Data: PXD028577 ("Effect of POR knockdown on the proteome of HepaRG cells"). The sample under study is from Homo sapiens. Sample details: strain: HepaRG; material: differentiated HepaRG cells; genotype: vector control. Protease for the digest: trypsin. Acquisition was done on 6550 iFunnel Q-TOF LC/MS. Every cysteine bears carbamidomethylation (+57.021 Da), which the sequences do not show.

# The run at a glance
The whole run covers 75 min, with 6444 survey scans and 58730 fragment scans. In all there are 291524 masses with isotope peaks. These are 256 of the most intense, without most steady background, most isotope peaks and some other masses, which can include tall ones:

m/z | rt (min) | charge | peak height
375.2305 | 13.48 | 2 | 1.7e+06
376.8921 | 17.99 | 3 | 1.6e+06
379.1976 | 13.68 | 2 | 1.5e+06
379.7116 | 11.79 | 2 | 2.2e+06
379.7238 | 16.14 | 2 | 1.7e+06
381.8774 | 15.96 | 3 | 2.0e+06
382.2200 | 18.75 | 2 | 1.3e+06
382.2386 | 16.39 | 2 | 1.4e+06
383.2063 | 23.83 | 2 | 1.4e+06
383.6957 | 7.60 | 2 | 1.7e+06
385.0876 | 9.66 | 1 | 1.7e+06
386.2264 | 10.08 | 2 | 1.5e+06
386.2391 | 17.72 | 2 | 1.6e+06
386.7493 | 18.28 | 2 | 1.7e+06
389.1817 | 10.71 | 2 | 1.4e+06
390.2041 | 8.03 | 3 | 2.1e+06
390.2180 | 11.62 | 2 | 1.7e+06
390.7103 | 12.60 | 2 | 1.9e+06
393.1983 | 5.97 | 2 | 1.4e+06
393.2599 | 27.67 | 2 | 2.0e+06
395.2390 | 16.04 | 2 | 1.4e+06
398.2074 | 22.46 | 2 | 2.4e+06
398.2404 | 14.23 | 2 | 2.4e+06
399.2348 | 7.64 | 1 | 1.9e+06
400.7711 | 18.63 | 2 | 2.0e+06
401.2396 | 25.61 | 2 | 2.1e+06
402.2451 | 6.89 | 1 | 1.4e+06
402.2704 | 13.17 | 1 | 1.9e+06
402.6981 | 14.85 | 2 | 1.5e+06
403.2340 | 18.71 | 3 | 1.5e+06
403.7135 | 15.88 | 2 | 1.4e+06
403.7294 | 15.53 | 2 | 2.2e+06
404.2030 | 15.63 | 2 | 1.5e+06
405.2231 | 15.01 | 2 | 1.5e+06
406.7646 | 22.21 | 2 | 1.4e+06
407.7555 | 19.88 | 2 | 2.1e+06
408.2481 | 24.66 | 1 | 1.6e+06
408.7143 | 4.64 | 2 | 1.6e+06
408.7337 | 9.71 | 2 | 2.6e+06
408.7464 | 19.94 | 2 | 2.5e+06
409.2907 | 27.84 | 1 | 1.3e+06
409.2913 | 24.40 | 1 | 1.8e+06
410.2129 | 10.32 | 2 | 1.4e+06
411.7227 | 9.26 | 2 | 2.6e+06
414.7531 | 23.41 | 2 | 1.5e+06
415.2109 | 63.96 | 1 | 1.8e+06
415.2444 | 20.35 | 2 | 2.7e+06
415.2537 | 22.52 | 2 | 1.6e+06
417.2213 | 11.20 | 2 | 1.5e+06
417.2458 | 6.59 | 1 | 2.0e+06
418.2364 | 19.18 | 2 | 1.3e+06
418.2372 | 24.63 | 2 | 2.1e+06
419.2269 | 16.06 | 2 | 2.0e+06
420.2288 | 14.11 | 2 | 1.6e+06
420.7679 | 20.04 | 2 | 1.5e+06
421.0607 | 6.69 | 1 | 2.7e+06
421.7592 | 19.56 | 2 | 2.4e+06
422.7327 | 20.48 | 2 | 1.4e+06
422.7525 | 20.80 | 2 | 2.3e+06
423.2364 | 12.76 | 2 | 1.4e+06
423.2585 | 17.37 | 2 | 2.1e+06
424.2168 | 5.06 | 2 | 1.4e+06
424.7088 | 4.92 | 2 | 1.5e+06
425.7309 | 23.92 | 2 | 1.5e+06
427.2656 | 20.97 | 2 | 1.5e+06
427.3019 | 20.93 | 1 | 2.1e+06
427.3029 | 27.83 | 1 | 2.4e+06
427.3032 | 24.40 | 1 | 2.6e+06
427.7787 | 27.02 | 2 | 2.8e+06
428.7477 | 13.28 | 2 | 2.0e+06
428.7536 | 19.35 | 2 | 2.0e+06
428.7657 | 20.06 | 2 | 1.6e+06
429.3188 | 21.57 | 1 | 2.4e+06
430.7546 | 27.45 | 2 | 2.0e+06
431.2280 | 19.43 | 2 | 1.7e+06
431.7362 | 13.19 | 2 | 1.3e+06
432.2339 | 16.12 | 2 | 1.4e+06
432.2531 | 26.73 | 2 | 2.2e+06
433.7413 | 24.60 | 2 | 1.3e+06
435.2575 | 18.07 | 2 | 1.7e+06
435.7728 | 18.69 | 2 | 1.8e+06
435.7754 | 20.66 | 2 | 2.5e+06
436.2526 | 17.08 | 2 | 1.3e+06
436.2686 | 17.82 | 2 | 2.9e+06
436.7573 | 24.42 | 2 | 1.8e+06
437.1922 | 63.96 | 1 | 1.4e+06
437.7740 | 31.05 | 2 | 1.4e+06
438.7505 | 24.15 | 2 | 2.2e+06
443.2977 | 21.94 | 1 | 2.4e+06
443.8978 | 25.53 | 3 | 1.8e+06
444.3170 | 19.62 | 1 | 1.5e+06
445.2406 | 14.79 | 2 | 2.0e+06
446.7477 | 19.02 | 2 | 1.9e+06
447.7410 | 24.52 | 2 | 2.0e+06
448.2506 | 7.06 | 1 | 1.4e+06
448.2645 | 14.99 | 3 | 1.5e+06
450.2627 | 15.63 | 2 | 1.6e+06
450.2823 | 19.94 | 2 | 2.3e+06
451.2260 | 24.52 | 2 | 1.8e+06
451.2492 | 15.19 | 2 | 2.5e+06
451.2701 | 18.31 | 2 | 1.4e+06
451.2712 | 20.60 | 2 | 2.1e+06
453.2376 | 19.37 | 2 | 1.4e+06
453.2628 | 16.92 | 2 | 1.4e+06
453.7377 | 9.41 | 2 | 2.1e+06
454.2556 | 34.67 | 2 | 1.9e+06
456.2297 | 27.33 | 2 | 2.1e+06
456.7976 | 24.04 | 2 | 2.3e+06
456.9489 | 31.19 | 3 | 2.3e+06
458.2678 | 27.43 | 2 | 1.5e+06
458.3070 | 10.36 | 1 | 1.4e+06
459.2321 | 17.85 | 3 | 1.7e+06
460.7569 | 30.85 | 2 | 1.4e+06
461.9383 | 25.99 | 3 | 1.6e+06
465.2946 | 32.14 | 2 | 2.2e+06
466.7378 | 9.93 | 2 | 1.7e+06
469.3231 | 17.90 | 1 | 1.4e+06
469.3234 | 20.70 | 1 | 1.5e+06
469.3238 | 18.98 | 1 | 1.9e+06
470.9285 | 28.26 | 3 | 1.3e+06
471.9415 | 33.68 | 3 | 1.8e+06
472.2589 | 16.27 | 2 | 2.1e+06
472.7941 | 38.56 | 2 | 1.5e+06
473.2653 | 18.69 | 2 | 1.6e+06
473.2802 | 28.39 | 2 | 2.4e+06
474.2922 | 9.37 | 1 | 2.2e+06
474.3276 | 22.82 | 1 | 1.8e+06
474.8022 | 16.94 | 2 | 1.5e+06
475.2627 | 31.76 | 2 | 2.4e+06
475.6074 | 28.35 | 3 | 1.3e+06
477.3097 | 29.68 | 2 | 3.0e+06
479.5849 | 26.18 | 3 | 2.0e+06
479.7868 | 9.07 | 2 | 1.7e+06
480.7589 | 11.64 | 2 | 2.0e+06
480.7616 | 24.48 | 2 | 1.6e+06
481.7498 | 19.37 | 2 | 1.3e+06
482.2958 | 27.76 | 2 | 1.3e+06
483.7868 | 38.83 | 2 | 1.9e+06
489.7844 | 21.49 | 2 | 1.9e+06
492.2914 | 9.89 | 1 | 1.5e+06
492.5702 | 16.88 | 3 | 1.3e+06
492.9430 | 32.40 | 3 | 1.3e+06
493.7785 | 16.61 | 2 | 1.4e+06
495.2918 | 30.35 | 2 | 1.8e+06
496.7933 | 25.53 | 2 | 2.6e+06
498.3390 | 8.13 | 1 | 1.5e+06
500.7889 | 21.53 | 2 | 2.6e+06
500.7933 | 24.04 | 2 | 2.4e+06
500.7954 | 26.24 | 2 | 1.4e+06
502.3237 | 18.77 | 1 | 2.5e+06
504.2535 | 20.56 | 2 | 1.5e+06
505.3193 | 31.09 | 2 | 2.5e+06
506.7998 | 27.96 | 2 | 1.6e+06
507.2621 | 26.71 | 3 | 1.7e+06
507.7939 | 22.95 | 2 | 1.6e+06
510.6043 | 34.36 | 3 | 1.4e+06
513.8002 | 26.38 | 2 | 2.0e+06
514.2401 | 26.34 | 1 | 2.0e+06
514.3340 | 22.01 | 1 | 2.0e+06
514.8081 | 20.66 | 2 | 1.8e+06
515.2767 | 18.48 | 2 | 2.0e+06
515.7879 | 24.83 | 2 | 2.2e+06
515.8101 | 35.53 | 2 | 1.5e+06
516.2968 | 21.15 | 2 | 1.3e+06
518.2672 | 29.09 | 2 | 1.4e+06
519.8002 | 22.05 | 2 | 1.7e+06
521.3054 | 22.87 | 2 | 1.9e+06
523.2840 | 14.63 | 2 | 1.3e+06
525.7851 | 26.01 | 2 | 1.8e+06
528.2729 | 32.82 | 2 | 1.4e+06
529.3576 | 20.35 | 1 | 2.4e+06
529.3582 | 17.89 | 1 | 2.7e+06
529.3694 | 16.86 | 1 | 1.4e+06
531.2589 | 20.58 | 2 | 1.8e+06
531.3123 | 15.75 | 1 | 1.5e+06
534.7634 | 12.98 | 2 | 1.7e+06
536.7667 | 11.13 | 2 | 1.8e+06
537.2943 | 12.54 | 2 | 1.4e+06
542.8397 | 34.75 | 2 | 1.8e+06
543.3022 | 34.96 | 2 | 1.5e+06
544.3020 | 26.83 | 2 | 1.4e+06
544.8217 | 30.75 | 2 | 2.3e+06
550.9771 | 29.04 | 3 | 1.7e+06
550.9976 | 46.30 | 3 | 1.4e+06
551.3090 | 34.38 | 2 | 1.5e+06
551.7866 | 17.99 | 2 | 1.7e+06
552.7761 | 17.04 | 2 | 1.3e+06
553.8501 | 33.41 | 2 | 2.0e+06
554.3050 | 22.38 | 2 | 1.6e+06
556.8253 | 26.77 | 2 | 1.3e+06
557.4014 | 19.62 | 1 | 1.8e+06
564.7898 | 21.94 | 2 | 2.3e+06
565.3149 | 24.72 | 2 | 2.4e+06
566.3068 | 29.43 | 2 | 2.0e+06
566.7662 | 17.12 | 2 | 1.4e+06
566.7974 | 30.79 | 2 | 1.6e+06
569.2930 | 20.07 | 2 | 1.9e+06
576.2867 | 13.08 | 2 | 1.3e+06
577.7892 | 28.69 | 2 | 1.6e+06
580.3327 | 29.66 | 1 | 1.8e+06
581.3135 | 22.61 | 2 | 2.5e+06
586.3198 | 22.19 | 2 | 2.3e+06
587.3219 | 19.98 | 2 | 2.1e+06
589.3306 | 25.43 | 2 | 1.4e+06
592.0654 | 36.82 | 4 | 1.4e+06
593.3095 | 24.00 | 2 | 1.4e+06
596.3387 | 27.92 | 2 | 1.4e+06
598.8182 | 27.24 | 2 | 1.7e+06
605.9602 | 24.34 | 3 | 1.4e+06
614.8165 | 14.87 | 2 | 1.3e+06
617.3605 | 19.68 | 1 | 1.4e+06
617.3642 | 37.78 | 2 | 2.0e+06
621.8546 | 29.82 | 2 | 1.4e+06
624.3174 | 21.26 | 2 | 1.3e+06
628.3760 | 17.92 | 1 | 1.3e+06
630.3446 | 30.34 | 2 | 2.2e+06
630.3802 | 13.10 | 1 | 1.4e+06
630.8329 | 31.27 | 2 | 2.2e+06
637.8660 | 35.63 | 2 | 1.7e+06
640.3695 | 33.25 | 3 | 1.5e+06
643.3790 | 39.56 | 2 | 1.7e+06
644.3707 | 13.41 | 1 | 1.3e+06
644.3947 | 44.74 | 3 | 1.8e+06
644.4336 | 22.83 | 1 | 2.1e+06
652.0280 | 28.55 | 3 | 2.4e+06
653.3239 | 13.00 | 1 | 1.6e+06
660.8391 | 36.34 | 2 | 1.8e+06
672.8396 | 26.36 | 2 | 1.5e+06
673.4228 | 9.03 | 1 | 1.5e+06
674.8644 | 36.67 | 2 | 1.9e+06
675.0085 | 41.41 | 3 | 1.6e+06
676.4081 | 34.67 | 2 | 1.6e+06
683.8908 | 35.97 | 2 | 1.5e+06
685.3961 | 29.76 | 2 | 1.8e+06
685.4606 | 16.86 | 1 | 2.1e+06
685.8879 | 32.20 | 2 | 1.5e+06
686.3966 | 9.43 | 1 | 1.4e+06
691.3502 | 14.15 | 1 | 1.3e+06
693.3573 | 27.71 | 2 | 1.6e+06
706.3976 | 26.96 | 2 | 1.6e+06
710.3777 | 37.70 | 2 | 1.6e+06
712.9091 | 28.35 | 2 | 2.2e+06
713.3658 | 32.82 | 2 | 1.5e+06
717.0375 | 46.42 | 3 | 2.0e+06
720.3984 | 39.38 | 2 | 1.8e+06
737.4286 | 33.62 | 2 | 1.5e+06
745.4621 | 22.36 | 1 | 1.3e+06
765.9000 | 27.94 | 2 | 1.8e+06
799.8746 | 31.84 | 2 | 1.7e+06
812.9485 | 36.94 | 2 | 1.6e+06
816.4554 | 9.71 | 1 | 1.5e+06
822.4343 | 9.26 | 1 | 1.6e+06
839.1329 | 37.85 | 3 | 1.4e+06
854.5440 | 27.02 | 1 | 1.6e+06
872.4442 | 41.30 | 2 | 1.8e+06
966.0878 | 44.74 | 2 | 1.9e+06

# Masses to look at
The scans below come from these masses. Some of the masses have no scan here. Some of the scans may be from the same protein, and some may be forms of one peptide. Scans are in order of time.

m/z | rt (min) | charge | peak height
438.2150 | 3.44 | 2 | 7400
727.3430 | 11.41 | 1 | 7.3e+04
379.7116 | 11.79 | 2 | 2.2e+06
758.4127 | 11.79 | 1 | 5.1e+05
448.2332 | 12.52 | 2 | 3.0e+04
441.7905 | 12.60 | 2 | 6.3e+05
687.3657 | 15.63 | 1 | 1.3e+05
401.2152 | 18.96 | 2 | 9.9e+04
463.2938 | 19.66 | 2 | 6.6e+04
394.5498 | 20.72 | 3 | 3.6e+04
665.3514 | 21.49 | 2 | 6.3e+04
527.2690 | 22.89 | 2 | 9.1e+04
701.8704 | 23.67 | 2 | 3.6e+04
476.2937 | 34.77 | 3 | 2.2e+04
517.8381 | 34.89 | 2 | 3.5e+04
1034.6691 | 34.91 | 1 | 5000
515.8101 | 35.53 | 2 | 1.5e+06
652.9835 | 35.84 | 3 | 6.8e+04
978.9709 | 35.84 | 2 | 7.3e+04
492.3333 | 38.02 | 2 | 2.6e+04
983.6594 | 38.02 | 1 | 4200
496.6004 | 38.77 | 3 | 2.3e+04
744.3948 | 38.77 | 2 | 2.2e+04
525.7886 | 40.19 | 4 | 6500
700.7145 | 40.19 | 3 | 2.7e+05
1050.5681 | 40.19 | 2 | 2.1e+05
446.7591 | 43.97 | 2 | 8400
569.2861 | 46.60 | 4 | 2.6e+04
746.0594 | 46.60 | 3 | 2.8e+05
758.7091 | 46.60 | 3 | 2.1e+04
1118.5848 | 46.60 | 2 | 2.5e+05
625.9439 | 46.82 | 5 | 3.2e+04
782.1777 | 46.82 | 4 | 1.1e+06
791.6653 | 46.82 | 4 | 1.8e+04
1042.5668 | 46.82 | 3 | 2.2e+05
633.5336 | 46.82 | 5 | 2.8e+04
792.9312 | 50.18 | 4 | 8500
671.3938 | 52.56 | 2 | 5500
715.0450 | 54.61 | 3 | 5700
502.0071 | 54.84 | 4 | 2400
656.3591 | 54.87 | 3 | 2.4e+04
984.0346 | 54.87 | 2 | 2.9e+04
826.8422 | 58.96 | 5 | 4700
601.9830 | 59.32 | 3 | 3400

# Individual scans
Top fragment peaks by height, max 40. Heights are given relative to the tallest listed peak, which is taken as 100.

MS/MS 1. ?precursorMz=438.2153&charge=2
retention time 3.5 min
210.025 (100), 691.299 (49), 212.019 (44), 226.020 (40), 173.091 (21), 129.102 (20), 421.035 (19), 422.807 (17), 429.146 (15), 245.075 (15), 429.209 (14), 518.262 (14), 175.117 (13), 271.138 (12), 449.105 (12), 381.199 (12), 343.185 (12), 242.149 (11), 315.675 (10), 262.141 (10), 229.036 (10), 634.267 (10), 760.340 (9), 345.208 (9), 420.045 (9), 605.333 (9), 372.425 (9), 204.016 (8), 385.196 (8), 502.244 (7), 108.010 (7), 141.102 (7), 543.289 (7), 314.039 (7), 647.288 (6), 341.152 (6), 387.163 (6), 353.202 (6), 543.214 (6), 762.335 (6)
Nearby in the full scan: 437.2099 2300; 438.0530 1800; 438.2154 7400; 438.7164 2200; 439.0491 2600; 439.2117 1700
Putative peptide: LAGSGEGER
Estimated probability: 0.98
Marked peaks:
ion	m/z
y7	691.30
prec-H2O^2	429.21
y1	175.12
b3	242.15
y6	634.27
y8	762.34

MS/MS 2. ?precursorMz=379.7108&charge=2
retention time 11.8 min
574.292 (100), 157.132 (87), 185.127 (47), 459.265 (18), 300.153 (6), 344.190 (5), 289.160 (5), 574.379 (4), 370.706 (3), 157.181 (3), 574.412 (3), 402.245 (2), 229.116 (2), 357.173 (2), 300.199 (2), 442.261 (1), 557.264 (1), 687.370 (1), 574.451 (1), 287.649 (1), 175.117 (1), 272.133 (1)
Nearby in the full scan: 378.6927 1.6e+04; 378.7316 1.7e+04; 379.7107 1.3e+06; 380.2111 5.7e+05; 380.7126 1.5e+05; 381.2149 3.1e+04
Putative peptide: AIDGLNR
Estimated probability: 0.99
Marked peaks:
ion	m/z
y5	574.29
a2	157.13
b2	185.13
y4	459.27
b3	300.15
y6^2	344.19
y2	289.16
prec-H2O^2	370.71
y3	402.25
int(ID)	229.12
b4	357.17
y5-NH3	557.26
y6	687.37
y5^2	287.65
y1	175.12
y2-NH3	272.13

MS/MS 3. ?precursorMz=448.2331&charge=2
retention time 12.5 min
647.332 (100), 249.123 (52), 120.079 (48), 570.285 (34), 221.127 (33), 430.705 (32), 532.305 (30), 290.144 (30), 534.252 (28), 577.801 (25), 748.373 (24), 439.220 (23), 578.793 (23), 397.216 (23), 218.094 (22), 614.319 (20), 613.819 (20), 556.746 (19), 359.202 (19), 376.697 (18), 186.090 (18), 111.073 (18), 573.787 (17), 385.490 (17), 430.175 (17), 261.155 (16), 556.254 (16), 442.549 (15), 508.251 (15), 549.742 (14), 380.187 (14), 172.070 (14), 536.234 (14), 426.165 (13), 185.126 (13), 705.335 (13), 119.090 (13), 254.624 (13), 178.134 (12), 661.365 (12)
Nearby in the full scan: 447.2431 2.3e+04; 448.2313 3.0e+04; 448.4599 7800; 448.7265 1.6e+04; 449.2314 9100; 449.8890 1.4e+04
Putative peptide: FTDGITNK
Estimated probability: 0.90
Marked peaks:
ion	m/z
y6	647.33
b2	249.12
Imm-F	120.08
a2	221.13
y5	532.31
b5	534.25
y7	748.37
prec-H2O^2	439.22
y2	261.16

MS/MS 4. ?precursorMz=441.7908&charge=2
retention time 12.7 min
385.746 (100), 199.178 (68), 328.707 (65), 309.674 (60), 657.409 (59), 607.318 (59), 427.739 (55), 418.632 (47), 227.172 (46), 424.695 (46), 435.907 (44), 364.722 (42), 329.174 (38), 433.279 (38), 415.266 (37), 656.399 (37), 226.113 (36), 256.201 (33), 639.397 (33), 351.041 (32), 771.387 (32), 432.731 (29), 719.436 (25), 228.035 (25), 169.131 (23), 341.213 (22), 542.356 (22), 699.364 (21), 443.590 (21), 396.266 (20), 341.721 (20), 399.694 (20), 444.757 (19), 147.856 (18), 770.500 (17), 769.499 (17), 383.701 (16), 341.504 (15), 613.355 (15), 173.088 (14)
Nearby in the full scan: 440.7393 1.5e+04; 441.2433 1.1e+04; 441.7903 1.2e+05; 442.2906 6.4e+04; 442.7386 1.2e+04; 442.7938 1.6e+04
Putative peptide: LLNKPGLK
Estimated probability: 0.45
Alternatives: ILNKPGLK [0.45]
The sequence fits with Ile and with Leu.
Marked peaks for the first candidate:
ion	m/z
a2	199.18
y6^2	328.71
b2	227.17
y6	656.40
b7-NH3	719.44
b3	341.21
y5	542.36

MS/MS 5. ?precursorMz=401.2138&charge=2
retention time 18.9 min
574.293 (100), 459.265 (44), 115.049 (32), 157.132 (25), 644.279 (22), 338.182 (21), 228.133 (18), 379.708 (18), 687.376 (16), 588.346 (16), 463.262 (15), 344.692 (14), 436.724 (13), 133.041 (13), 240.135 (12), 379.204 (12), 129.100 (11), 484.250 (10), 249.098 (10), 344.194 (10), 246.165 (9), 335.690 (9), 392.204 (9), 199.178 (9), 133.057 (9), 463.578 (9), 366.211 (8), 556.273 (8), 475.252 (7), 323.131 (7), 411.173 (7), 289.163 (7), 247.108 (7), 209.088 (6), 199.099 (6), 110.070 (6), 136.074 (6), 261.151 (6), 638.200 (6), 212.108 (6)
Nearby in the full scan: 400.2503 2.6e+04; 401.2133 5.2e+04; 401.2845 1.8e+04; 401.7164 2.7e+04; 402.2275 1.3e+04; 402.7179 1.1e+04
Compared with scan 2, the neutral mass is about 43.01 Da heavier. The peaks in common include that scan's y2, y4, y5, y6 and y6^2. Moved by the same mass: scan 2's b2 to 228.13.
Putative peptide: [Carbamyl]-AIDGLNR
Estimated probability: 0.80
Marked peaks:
ion	m/z
y5	574.29
y4	459.27
b1	115.05
b2	228.13
y6	687.38
y6^2	344.19
prec-H2O^2	392.20
y2	289.16

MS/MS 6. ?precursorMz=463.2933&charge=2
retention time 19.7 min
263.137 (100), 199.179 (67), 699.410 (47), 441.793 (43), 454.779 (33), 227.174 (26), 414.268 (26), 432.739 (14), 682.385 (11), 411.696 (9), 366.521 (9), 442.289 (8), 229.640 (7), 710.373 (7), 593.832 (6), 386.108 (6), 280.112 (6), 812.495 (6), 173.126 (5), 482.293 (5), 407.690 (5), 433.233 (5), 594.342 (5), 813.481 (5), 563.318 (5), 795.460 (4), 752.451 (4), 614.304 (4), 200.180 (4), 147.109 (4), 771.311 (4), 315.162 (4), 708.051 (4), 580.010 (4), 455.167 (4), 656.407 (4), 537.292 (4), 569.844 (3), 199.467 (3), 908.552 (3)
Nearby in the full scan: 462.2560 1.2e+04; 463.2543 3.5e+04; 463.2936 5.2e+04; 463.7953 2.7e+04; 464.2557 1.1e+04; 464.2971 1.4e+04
Putative peptide: ILNK[Carbamyl]PGLK
Estimated probability: 0.25
Alternatives: LLNK[Carbamyl]PGLK [0.15]
The sequence fits with Ile and with Leu.
Marked peaks for the first candidate:
ion	m/z
a2	199.18
y6	699.41
prec-NH3^2	454.78
b2	227.17
y4	414.27
y6-NH3	682.39
y7	812.50
y7-NH3	795.46

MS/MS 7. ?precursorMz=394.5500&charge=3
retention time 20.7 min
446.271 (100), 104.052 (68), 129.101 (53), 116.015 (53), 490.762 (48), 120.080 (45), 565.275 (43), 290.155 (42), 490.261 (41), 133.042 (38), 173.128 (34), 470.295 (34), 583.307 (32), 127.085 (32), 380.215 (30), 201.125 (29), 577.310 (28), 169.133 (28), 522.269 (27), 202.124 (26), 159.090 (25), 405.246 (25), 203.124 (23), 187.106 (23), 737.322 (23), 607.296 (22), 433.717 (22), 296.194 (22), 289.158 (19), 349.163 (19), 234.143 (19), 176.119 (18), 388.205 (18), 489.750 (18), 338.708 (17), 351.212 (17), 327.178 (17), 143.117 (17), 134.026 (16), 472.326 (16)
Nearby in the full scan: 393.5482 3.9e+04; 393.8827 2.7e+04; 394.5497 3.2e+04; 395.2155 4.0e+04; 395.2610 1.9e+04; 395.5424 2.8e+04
Putative peptide: KLLDFCK[Carbamyl]SK
Estimated probability: 0.75
Alternatives: KLLDFCKSK[Carbamyl] [0.15]
Localization is not certain.
Marked peaks for the first candidate:
ion	m/z
y1-H2O	129.10
Imm-F	120.08
y4	565.28
Imm-C(cam)	133.04
b4	470.30
b3-H2O^2	169.13
y3	405.25
y3^2	203.12
y2	234.14

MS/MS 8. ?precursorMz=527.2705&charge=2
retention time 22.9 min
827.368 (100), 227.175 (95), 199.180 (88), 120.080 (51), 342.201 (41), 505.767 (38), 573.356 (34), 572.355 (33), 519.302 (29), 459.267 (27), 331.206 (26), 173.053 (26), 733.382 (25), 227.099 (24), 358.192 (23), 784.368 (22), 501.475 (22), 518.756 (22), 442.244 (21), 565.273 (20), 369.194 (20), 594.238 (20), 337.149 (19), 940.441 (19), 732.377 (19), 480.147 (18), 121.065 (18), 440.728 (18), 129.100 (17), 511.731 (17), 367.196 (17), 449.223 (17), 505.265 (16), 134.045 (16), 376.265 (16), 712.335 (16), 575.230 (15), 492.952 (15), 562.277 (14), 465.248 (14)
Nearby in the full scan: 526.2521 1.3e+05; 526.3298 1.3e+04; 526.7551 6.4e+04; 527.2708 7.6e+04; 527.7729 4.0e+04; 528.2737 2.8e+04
Putative peptide: LLDFCK[Carbamyl]SK
Estimated probability: 0.65
Alternatives: LLDFCKSK[Carbamyl] [0.25]
Localization is not certain.
Marked peaks for the first candidate:
ion	m/z
y6	827.37
b2	227.18
a2	199.18
Imm-F	120.08
b3	342.20
prec-NH3^2	518.76
y4	565.27
y7	940.44
y1-H2O	129.10
y5	712.34

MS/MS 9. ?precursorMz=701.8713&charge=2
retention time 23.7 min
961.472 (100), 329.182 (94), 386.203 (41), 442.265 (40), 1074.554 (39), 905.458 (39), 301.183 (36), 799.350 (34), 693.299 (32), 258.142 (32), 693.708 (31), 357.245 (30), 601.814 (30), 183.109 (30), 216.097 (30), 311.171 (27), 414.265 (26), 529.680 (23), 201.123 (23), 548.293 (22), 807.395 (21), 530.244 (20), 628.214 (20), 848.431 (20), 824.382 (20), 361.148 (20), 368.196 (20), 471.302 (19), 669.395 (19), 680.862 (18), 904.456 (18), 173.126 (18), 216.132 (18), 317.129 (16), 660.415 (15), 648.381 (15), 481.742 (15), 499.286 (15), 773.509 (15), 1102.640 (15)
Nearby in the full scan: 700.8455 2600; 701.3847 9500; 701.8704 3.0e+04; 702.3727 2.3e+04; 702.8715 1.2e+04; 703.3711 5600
Putative peptide: ISGAIGPCVSLNSK
Estimated probability: 0.99
Marked peaks:
ion	m/z
y9	961.47
b4	329.18
b5	442.27
y10	1074.55
a4	301.18
b3	258.14
y12^2	601.81
int(SGA)	216.10
b4-H2O	311.17
b2	201.12
y5	548.29
y7	807.40
y8	904.46
a2	173.13
y2-H2O	216.13
b6	499.29

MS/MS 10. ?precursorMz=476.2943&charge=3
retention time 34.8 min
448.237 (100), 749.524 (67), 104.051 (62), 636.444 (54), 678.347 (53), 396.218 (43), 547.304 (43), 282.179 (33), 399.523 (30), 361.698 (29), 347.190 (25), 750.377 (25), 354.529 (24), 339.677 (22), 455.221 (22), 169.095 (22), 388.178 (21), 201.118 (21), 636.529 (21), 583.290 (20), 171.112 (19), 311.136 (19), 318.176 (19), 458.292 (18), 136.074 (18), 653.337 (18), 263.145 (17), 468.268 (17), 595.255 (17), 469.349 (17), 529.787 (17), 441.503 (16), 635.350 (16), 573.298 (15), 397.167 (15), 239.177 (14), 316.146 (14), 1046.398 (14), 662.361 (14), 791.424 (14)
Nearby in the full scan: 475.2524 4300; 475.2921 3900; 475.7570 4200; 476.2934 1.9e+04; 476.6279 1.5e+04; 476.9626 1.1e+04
Putative peptide: KILIPALMVTAEK
Estimated probability: 0.90
Marked peaks:
ion	m/z
y4	448.24
b7	749.52
Imm-M	104.05
b6	636.44
y6	678.35
y7^2	396.22
y5	547.30
int(IPA)	282.18
y3	347.19
y6^2	339.68
int(PA)	169.10
y7	791.42

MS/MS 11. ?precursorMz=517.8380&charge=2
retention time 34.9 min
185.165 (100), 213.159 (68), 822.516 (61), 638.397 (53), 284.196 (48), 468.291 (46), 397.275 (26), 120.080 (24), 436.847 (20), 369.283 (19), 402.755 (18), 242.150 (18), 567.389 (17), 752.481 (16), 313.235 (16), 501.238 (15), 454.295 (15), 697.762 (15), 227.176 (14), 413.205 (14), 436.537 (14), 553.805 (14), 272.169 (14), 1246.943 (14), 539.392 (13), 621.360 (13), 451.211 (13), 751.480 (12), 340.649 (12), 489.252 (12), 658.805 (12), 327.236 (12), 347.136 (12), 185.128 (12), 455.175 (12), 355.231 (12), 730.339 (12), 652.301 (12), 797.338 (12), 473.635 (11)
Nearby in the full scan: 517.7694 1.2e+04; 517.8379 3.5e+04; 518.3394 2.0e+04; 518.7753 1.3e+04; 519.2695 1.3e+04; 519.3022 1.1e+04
Putative peptide: VIALGLPVPR
Estimated probability: 0.99
Marked peaks:
ion	m/z
a2	185.17
b2	213.16
y8	822.52
y6	638.40
b3	284.20
y4	468.29
b4	397.28
a4	369.28
int(ALG)	242.15
b6	567.39
b5	454.30
y2	272.17
a6	539.39
y7	751.48
int(IA)	185.13
int(IALG)	355.23

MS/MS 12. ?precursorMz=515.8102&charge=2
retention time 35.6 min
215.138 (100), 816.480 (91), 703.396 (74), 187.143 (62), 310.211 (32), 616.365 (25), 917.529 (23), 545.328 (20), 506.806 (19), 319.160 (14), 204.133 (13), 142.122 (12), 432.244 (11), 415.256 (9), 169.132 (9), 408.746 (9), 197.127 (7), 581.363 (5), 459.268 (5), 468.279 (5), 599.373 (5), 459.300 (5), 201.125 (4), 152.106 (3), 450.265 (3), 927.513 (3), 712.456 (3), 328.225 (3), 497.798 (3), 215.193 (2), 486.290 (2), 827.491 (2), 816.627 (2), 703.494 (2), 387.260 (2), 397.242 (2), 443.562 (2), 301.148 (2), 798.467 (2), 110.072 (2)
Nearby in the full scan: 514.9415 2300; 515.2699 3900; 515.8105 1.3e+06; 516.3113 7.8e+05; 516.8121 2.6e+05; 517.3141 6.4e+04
Putative peptide: LTLSALLDGK
Estimated probability: 0.50
Alternatives: LTLSALIDGK [0.50]
The sequence fits with Ile and with Leu.
Marked peaks for the first candidate:
ion	m/z
b2	215.14
y8	816.48
y7	703.40
a2	187.14
b3-H2O	310.21
y6	616.37
y9	917.53
y5	545.33
prec-H2O^2	506.81
y3	319.16
y2	204.13
y4	432.24
b4	415.26
y8^2	408.75
b2-H2O	197.13
b6-H2O	581.36
y9^2	459.27
b5-H2O	468.28
b6	599.37
int(LS)	201.13
y9-H2O^2	450.27
b7	712.46
b3	328.23
b5	486.29
b8	827.49
a4	387.26
b4-H2O	397.24
y3-H2O	301.15
y8-H2O	798.47

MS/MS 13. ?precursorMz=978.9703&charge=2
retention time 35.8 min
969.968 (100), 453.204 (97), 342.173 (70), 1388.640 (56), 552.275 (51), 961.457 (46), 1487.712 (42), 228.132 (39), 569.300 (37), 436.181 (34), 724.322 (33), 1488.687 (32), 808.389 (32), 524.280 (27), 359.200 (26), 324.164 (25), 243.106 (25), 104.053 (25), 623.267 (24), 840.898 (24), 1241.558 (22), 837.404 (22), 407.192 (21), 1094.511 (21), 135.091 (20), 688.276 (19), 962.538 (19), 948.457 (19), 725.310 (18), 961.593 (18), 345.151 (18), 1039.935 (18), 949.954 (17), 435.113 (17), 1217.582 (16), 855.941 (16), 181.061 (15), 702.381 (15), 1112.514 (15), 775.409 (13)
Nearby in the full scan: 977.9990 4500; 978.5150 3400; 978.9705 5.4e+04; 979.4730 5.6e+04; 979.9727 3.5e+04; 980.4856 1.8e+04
Putative peptide: QNVQVFEFQLTSEEMK
Estimated probability: 0.99
Marked peaks:
ion	m/z
prec-H2O^2	969.97
b4-NH3	453.20
b3	342.17
y11	1388.64
b5-NH3	552.28
y12	1487.71
int(VQ)	228.13
b5	569.30
y6	724.32
y13^2	808.39
b3-H2O	324.16
b2	243.11
Imm-M	104.05
y5	623.27
y10	1241.56
y7	837.40
y3	407.19
y9-H2O	1094.51
y9	1112.51

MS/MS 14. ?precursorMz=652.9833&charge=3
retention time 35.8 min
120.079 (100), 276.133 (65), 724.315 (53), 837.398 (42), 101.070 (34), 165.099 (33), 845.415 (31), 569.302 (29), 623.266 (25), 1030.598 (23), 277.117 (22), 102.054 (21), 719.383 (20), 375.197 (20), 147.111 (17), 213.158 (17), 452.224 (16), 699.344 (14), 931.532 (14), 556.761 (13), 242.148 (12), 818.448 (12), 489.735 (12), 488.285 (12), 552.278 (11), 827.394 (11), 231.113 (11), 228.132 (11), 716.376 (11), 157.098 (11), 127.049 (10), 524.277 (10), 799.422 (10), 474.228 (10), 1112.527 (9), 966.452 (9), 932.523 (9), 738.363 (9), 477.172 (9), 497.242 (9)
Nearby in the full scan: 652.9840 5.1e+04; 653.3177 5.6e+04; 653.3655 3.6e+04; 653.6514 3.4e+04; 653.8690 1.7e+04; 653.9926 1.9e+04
Same neutral mass as scan 13, at another charge and at about the same time. The peaks in common include scan 13's b5, y5, y6, y7 and y9.
Putative peptide: QNVQVFEFQLTSEEMK
Estimated probability: 0.90
Marked peaks:
ion	m/z
Imm-F	120.08
int(FQ)	276.13
y6	724.32
y7	837.40
a1	101.07
b7	845.42
b5	569.30
y5	623.27
int(FE)	277.12
Imm-E	102.05
y1	147.11
b4-H2O	452.22
b6-NH3	699.34
y9^2	556.76
int(QL)	242.15
b5-NH3	552.28
b7-H2O	827.39
int(VQ)	228.13
b6	716.38
y8-H2O^2	474.23
y9	1112.53

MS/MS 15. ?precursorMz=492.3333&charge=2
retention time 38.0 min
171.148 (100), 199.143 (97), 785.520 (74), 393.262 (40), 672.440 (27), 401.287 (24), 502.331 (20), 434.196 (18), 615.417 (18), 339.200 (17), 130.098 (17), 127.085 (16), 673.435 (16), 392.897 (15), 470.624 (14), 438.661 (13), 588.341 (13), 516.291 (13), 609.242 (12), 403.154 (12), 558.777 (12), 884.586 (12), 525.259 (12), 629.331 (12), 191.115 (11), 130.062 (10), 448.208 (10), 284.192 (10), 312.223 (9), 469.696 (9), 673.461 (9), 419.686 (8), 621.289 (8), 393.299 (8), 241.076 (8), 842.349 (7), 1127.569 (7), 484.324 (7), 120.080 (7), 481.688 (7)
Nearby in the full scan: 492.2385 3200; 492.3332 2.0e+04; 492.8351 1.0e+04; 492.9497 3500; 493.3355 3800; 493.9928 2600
Putative peptide: VVLGLTLLR
Estimated probability: 0.99
Marked peaks:
ion	m/z
a2	171.15
b2	199.14
y7	785.52
y7^2	393.26
y6	672.44
y3	401.29
y4	502.33
y5	615.42
y8	884.59
b3	312.22
y4-H2O	484.32

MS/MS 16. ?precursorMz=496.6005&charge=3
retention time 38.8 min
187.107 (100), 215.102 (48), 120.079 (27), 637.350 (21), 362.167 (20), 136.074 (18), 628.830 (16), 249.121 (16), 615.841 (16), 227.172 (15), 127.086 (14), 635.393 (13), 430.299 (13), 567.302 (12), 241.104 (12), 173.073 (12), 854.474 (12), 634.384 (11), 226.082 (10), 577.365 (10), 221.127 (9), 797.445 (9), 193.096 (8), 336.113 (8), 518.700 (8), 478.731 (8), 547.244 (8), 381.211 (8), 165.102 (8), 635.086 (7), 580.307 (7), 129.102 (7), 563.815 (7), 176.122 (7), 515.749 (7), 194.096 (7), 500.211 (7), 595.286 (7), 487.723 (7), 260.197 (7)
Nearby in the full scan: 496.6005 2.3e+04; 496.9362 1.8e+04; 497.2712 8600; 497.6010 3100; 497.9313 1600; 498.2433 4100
Putative peptide: DVFTK[Carbamyl]GYGFGLIK
Estimated probability: 0.85
Marked peaks:
ion	m/z
a2	187.11
b2	215.10
Imm-F	120.08
y11^2	637.35
b3	362.17
Imm-Y	136.07
y11-NH3^2	628.83
int(FT)	249.12
int(LI)	227.17
y4	430.30
y8	854.47
y6	634.38
y5	577.37
int(FT-CO)	221.13
y7	797.45
y1-H2O	129.10
y10^2	563.82
y2	260.20

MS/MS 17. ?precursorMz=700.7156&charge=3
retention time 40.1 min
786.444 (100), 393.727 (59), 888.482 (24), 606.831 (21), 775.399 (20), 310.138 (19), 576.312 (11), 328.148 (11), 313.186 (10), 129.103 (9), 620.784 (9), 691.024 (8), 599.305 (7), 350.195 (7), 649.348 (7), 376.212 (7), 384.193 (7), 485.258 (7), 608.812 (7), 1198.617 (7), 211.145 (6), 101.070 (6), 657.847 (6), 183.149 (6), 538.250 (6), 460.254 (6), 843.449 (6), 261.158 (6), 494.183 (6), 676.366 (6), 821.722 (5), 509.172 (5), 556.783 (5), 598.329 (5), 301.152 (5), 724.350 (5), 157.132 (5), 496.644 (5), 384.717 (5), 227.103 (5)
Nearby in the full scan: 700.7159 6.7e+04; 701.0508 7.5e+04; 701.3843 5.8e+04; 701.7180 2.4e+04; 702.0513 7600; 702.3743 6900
Putative peptide: IAQFLSDIPETVPLSTVNR
Estimated probability: 0.90
Marked peaks:
ion	m/z
y7	786.44
y7^2	393.73
b8	888.48
y11^2	606.83
b7	775.40
int(PET-H2O)	310.14
y5	576.31
int(PET)	328.15
b3	313.19
int(IP)	211.15
Imm-Q	101.07
int(IP-CO)	183.15
b4	460.25
int(FL)	261.16
a2	157.13
y7-H2O^2	384.72
int(PE)	227.10

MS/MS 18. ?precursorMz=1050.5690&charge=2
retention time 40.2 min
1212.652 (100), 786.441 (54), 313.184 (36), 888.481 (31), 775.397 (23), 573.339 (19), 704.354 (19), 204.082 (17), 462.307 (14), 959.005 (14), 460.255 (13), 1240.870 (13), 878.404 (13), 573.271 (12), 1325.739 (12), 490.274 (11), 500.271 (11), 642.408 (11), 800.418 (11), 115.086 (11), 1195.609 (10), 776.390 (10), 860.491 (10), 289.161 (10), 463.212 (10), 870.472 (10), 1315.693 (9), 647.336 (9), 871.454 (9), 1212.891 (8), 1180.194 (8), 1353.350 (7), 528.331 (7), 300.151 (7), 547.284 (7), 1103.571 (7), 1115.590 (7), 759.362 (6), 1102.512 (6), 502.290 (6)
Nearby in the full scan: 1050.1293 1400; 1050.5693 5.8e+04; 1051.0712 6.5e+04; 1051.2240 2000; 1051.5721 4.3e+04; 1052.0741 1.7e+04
The same neutral mass as scan 17, in a different charge state and at about the same time. Recurring here: that scan's b3, b4, b7, b8 and y7.
Putative peptide: IAQFLSDIPETVPLSTVNR
Estimated probability: 0.90
Marked peaks:
ion	m/z
y11	1212.65
y7	786.44
b3	313.18
b8	888.48
b7	775.40
b5	573.34
b4	460.26
y12	1325.74
a8	860.49
y2	289.16
b8-H2O	870.47
b8-NH3	871.45
y10	1115.59

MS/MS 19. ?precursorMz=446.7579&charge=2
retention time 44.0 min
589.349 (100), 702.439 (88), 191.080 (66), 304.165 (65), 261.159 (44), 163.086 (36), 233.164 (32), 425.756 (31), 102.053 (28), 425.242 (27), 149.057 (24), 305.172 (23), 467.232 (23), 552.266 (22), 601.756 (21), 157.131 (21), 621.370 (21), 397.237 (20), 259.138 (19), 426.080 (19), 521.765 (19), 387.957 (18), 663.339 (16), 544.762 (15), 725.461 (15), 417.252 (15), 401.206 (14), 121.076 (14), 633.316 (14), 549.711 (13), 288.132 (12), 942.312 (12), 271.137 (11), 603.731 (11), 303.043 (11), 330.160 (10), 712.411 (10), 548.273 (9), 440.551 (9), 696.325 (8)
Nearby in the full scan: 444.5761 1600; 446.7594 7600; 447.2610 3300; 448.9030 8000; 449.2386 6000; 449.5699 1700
Putative peptide: [Carbamyl]-FLLDTLK
Estimated probability: 0.75
Marked peaks:
ion	m/z
y5	589.35
y6	702.44
b1	191.08
b2	304.17
a1	163.09
b3	417.25
b5	633.32

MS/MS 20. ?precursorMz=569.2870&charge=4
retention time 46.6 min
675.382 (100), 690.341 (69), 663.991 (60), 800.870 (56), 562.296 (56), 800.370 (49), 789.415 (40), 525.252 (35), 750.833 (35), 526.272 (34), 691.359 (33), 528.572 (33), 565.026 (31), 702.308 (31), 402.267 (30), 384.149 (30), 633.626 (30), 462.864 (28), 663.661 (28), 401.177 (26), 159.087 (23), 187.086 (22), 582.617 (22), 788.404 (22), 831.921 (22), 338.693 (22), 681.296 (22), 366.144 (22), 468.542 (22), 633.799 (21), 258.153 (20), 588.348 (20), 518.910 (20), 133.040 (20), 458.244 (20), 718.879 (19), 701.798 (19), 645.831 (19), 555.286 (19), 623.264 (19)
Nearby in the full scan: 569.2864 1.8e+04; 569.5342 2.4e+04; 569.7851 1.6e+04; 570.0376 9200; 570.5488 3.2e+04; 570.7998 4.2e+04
Putative peptide: WVDPNSPVLLEDPVLCALAK plus a potassium ion in place of a proton (+37.956 Da), site not determined
Estimated probability: 0.40
Marked peaks:
ion	m/z
y6	675.38
y12^2	690.34
y5	562.30
prec-NH3^4	565.03
y4	402.27
b3	401.18
Imm-W	159.09
y14^2	788.40
y15^2	831.92
b6-H2O	681.30
y11^2	633.80
a2	258.15
Imm-C(cam)	133.04

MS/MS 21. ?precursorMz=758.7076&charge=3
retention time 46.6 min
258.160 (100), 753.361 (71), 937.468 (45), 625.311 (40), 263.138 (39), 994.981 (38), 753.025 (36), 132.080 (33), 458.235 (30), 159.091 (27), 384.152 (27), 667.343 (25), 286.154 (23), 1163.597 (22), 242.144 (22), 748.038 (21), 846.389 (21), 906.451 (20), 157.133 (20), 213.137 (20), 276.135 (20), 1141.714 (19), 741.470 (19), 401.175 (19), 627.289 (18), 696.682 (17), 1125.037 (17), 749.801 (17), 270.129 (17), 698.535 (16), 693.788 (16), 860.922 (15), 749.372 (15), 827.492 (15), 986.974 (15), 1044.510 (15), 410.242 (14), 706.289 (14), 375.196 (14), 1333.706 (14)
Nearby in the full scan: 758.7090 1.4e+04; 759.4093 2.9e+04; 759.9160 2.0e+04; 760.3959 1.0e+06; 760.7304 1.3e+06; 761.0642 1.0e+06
Putative peptide: no peptide assigned

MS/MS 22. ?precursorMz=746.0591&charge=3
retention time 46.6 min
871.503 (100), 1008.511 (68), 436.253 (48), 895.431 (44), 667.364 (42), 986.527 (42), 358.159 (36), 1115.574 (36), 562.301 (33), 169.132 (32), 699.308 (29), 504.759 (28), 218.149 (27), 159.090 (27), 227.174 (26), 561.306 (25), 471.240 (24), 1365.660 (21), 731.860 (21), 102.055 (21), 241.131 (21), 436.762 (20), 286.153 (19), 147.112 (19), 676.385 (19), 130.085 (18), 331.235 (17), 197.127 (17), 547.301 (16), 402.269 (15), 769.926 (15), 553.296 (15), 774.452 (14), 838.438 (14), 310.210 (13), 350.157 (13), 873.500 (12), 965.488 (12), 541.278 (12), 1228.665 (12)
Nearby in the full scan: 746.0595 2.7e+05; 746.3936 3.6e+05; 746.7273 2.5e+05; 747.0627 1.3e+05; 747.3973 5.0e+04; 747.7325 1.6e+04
Putative peptide: WVDPNSPVLLEDPVLCALAK
Estimated probability: 0.99
Marked peaks:
ion	m/z
y8	871.50
b9	1008.51
y8^2	436.25
b8	895.43
int(PVLLED)	667.36
y9	986.53
int(LED)	358.16
y10	1115.57
y5	562.30
int(PV-CO)	169.13
b6	699.31
y2	218.15
Imm-W	159.09
int(LL)	227.17
int(LLED)	471.24
b12	1365.66
Imm-E	102.06
b2	286.15
y1	147.11
y1-NH3	130.09
y3	331.24
int(PV)	197.13
y4	402.27
y7	774.45
int(PVL)	310.21
int(PVLCA)	541.28
y11	1228.67

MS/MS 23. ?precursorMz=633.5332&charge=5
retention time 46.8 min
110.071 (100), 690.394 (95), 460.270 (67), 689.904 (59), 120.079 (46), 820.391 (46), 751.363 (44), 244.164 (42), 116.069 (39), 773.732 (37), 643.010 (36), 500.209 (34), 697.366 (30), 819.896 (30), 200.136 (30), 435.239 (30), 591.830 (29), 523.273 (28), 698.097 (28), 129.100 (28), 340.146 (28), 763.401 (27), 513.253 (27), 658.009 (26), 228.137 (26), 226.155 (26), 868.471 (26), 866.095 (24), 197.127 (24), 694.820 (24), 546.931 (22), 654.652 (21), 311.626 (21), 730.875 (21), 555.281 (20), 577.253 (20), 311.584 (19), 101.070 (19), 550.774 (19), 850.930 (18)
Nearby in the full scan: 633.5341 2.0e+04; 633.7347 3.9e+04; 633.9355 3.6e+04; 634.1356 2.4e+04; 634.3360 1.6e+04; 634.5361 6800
Putative peptide: not identified

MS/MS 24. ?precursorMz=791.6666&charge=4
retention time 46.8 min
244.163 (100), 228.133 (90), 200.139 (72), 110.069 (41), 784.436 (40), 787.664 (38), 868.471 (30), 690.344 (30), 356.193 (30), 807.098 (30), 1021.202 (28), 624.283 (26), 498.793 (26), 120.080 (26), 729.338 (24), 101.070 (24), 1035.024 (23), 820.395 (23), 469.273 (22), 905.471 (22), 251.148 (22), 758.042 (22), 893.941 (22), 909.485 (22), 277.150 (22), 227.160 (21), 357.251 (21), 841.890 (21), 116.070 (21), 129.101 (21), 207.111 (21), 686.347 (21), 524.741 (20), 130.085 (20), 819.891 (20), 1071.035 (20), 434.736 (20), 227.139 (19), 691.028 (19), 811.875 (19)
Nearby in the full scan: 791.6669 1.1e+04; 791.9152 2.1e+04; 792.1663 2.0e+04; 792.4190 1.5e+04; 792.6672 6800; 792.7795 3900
Putative peptide: NLQLDYVDLYLIHFPVSVKPGEEVIPK, carrying a potassium ion in place of a proton (+37.956 Da) at an undetermined site
Estimated probability: 0.40
Marked peaks:
ion	m/z
y2	244.16
b2	228.13
a2	200.14
Imm-H	110.07
y8	868.47
b3	356.19
y9^2	498.79
Imm-F	120.08
b6-H2O	729.34
Imm-Q	101.07
b17^2	1035.02
b13^2 iso1	820.40
b4	469.27
int(IH)	251.15
y3	357.25
y1-H2O	129.10
y1-NH3	130.09
b13^2	819.89
y8^2	434.74
y2-NH3	227.14

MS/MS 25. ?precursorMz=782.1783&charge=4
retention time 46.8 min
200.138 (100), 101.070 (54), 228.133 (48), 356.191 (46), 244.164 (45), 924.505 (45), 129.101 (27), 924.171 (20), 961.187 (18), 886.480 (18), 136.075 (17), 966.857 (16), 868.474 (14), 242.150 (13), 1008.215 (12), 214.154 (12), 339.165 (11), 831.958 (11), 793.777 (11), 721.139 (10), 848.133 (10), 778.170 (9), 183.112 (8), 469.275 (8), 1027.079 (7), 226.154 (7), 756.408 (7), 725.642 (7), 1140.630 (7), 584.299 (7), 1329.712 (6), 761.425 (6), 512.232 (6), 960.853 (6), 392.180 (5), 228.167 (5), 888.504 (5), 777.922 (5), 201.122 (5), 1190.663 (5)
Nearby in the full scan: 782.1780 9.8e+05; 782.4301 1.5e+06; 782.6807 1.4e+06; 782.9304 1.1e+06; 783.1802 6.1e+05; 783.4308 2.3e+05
Putative peptide: NLQLDYVDLYLIHFPVSVKPGEEVIPK
Estimated probability: 0.90
Marked peaks:
ion	m/z
a2	200.14
Imm-Q	101.07
b2	228.13
b3	356.19
y2	244.16
y24^3 iso1	924.51
y1-H2O	129.10
y24^3	924.17
y23^3	886.48
Imm-Y	136.08
y25^3	966.86
y8	868.47
int(LQ)	242.15
int(LQ-CO)	214.15
b3-NH3	339.17
y15^2	831.96
y21^3	793.78
y22^3	848.13
prec-NH3^4 iso1	778.17
b4	469.28
y2-H2O	226.15
y20^2	1140.63
b5	584.30
int(PGEEV)	512.23
int(LDY)	392.18
y16^2	888.50
prec-NH3^4	777.92

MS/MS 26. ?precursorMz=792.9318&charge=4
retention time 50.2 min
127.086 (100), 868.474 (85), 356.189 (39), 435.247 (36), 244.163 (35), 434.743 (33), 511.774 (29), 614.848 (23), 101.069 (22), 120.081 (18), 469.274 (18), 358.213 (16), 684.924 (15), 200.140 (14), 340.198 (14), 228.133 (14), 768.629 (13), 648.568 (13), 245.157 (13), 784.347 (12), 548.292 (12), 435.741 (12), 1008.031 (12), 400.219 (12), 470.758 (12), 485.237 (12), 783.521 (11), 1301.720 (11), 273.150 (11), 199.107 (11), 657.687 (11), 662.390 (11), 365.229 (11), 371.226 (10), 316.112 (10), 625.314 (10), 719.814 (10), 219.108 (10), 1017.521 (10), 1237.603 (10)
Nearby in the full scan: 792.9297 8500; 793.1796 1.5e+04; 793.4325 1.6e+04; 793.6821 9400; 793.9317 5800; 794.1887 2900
Putative peptide: NLQLDYVDLYLIHFPVSVK[Carbamyl]PGEEVIPK
Estimated probability: 0.35
Marked peaks:
ion	m/z
y8	868.47
b3	356.19
y8^2 iso1	435.25
y2	244.16
y8^2	434.74
y9-NH3^2	511.77
Imm-F	120.08
b4	469.27
a2	200.14
b2	228.13
int(GEE)	316.11
int(PGEEVI)	625.31
b10	1237.60

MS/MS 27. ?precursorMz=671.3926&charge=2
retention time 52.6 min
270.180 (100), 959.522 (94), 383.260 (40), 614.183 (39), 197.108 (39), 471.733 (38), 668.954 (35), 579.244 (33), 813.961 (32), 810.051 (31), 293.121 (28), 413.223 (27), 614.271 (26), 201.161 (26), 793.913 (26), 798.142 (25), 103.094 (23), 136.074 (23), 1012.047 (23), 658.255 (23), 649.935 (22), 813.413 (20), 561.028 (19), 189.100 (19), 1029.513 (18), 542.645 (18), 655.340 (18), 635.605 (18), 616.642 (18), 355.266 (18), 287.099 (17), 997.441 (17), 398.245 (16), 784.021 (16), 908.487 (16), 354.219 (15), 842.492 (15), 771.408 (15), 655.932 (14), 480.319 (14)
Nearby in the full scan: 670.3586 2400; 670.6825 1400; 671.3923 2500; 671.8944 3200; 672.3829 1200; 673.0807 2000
Putative peptide: unidentified

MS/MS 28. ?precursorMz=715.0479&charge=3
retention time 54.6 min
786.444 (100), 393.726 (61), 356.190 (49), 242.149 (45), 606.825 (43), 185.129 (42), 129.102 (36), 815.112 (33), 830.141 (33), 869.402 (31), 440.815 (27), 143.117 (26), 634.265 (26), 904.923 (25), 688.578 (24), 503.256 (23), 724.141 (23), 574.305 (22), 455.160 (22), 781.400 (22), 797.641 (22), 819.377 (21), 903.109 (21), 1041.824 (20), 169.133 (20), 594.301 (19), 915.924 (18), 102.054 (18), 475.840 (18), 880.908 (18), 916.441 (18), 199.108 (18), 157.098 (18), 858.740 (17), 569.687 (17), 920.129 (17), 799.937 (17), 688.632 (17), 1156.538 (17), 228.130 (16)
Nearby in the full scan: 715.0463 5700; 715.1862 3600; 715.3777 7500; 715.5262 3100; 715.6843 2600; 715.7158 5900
Putative peptide: [Carbamyl]-IAQFLSDIPETVPLSTVNR
Estimated probability: 0.40
Marked peaks:
ion	m/z
y7	786.44
y7^2	393.73
b3	356.19
y11^2	606.83
a1	129.10
b4	503.26
Imm-E	102.05
b1	157.10
b2	228.13

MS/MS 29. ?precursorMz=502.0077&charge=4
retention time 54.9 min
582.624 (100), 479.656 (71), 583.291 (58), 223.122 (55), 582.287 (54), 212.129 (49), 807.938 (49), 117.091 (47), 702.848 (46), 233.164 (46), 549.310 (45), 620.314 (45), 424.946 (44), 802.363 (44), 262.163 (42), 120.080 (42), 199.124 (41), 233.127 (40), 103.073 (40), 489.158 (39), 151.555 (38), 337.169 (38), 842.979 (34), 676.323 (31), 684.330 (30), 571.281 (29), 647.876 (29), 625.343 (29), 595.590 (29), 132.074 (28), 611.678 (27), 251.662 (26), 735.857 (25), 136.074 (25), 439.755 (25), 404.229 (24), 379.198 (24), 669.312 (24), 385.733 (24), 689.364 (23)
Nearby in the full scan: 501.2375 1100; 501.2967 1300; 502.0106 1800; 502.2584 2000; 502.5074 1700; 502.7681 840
Putative peptide: unassigned

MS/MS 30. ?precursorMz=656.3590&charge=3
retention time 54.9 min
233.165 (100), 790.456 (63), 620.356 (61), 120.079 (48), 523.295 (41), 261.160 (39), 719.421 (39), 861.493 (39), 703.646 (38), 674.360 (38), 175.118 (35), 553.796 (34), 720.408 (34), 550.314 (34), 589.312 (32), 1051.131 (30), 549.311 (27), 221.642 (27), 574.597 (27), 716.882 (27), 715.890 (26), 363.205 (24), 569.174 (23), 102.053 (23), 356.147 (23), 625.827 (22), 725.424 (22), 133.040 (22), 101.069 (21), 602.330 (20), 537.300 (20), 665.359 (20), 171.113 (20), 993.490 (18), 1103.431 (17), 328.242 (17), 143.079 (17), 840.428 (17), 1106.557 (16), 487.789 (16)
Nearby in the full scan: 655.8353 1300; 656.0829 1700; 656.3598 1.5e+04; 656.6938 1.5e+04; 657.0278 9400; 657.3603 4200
Putative peptide: FIYITPEELAAVANFIR
Estimated probability: 0.99
Marked peaks:
ion	m/z
a2	233.17
y7	790.46
y5	620.36
Imm-F	120.08
b2	261.16
y6	719.42
y8	861.49
y1	175.12
y4	549.31
y13^2	715.89
Imm-E	102.05
int(PEE)	356.15
b4	537.30
y12^2	665.36
int(AV)	171.11
b8	993.49
b9	1106.56
y9^2	487.79

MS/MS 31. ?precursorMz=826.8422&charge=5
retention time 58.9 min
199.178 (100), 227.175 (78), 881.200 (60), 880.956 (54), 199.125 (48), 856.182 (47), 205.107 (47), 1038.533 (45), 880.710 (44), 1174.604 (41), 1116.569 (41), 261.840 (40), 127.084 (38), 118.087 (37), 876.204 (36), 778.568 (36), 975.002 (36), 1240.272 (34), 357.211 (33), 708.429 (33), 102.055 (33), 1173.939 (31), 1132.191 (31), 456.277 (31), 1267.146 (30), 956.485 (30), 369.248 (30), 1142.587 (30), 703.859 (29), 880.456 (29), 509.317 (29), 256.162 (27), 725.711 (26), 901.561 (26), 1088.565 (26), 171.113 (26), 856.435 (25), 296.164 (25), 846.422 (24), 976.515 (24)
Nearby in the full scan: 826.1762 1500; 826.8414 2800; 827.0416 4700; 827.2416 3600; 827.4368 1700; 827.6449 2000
Putative peptide: IIALAEPPVIGSTAHQWLGPEFLTMFFFHYMKPLVK picked at isotope +1
Estimated probability: 0.60
Marked peaks:
ion	m/z
a2	199.18
b2	227.18
y18^2	1116.57
y15^2	975.00
int(VIGS)	357.21
b7	708.43
Imm-E	102.06
y23^3	956.49
int(IALA)	369.25
y17^3	725.71

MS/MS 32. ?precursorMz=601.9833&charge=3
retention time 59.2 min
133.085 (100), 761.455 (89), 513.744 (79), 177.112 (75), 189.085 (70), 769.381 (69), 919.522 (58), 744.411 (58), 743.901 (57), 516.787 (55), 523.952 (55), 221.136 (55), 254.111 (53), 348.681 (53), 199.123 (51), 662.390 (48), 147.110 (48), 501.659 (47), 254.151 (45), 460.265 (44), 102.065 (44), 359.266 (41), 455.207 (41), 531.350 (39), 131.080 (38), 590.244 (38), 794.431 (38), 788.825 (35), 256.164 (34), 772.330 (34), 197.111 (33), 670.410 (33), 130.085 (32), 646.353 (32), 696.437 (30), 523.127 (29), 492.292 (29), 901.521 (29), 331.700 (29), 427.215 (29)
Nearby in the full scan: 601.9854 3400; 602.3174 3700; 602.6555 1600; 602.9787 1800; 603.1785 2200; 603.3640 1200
Putative peptide: DTTPDELLSAVMTAVLK
Estimated probability: 0.99
Marked peaks:
ion	m/z
y7	761.46
a2	189.09
y9	919.52
y14^2	743.90
y6	662.39
y1	147.11
y9^2	460.27
y3	359.27
int(PDEL)	455.21
y5	531.35
y15^2	794.43
b7	772.33
y1-NH3	130.09
y9-H2O	901.52
y6^2	331.70

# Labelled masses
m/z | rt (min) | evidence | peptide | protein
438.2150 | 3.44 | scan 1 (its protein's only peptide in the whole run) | LAGSGEGER | PGGT1B (rests on one peptide)
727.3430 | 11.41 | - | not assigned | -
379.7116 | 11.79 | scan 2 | AIDGLNR | AKR1C1 (or a close relative)
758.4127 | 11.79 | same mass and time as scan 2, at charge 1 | AIDGLNR | AKR1C1 (or a close relative)
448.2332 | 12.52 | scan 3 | FTDGITNK | ETNK2 (or a close relative)
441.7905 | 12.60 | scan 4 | LLNKPGLK (I or L uncertain) | AKR1C1 (or a close relative)
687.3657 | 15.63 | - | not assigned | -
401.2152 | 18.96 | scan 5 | [Carbamyl]-AIDGLNR (uncertain) | AKR1C1 (or a close relative), if the peptide is right
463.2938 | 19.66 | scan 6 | ILNK[Carbamyl]PGLK (only a guess) | AKR1C1 (or a close relative), if the peptide is right
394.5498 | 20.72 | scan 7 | KLLDFCK[Carbamyl]SK (site uncertain) | AKR1C1 (or a close relative)
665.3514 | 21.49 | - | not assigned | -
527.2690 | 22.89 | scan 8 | LLDFCK[Carbamyl]SK (site uncertain) | AKR1C1 (or a close relative)
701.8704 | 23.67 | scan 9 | ISGAIGPCVSLNSK | SEC23A
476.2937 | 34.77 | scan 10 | KILIPALMVTAEK | EPHX2
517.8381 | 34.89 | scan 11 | VIALGLPVPR | VWA8
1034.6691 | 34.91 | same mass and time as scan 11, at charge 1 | VIALGLPVPR | VWA8
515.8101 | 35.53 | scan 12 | LTLSALLDGK (I or L uncertain) | VDAC1 (or a close relative)
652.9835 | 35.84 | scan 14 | QNVQVFEFQLTSEEMK | AKR1C1 (or a close relative)
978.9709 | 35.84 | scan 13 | QNVQVFEFQLTSEEMK | AKR1C1 (or a close relative)
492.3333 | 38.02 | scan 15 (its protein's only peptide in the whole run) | VVLGLTLLR | CYP4F3 (rests on one peptide)
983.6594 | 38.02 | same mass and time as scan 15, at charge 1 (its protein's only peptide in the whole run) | VVLGLTLLR | CYP4F3 (rests on one peptide)
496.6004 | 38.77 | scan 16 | DVFTK[Carbamyl]GYGFGLIK | VDAC1
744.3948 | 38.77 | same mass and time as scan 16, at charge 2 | DVFTK[Carbamyl]GYGFGLIK | VDAC1
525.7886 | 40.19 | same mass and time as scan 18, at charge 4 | IAQFLSDIPETVPLSTVNR | ACAA1
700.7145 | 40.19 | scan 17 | IAQFLSDIPETVPLSTVNR | ACAA1
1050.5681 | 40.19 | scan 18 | IAQFLSDIPETVPLSTVNR | ACAA1
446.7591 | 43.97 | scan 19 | [Carbamyl]-FLLDTLK (uncertain) | EPHX2 (or a close relative), if the peptide is right
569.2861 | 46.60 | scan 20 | WVDPNSPVLLEDPVLCALAK plus a potassium ion in place of a proton (+37.956 Da), site not determined (only a guess) | AKR1C1 (or a close relative), if the peptide is right
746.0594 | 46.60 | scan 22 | WVDPNSPVLLEDPVLCALAK | AKR1C1 (or a close relative)
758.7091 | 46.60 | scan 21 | not assigned | -
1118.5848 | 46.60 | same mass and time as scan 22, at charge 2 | WVDPNSPVLLEDPVLCALAK | AKR1C1 (or a close relative)
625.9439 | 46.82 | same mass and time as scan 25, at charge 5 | NLQLDYVDLYLIHFPVSVKPGEEVIPK | AKR1C1 (or a close relative)
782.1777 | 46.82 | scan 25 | NLQLDYVDLYLIHFPVSVKPGEEVIPK | AKR1C1 (or a close relative)
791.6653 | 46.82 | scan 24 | NLQLDYVDLYLIHFPVSVKPGEEVIPK + a potassium ion in place of a proton (+37.956 Da) (site open) (only a guess) | AKR1C1 (or a close relative), if the peptide is right
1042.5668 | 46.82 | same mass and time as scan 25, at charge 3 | NLQLDYVDLYLIHFPVSVKPGEEVIPK | AKR1C1 (or a close relative)
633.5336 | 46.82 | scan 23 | not assigned | -
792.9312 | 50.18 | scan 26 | NLQLDYVDLYLIHFPVSVK[Carbamyl]PGEEVIPK (only a guess) | AKR1C1 (or a close relative), if the peptide is right
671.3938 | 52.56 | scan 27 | not assigned | -
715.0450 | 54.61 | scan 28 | [Carbamyl]-IAQFLSDIPETVPLSTVNR (only a guess) | ACAA1, if the peptide is right
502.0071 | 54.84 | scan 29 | not assigned | -
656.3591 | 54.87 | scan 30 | FIYITPEELAAVANFIR | DDRGK1
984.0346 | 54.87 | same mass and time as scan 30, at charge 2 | FIYITPEELAAVANFIR | DDRGK1
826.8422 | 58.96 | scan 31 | IIALAEPPVIGSTAHQWLGPEFLTMFFFHYMKPLVK picked at isotope +1 (uncertain) | VWA8, if the peptide is right
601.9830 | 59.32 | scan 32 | DTTPDELLSAVMTAVLK | ACAA1

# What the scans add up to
- Scans 2, 4, 7, 8, 13, 14, 22 and 25: 7 peptides of Aldo-keto reductase family 1 member C1 (AKR1C1, Q04828). These scans cover residues 105-131, 176-183, 201-209, 227-246 and 279-301 of its 323 residues. Each could also come from a close relative. Scans 5, 6, 20, 24 and 26 may belong here too.
- Scans 12 and 16: 2 peptides of Non-selective voltage-gated ion channel VDAC1 (VDAC1, P21796). These scans cover residues 16-28 and 257-266 of its 283 residues. 1 of the peptides could also come from a close relative.
- Scans 17, 18 and 32: 2 peptides of 3-ketoacyl-CoA thiolase, peroxisomal (ACAA1, P09110). These scans cover residues 58-74 and 103-121 of its 424 residues. Scan 28 may belong here too.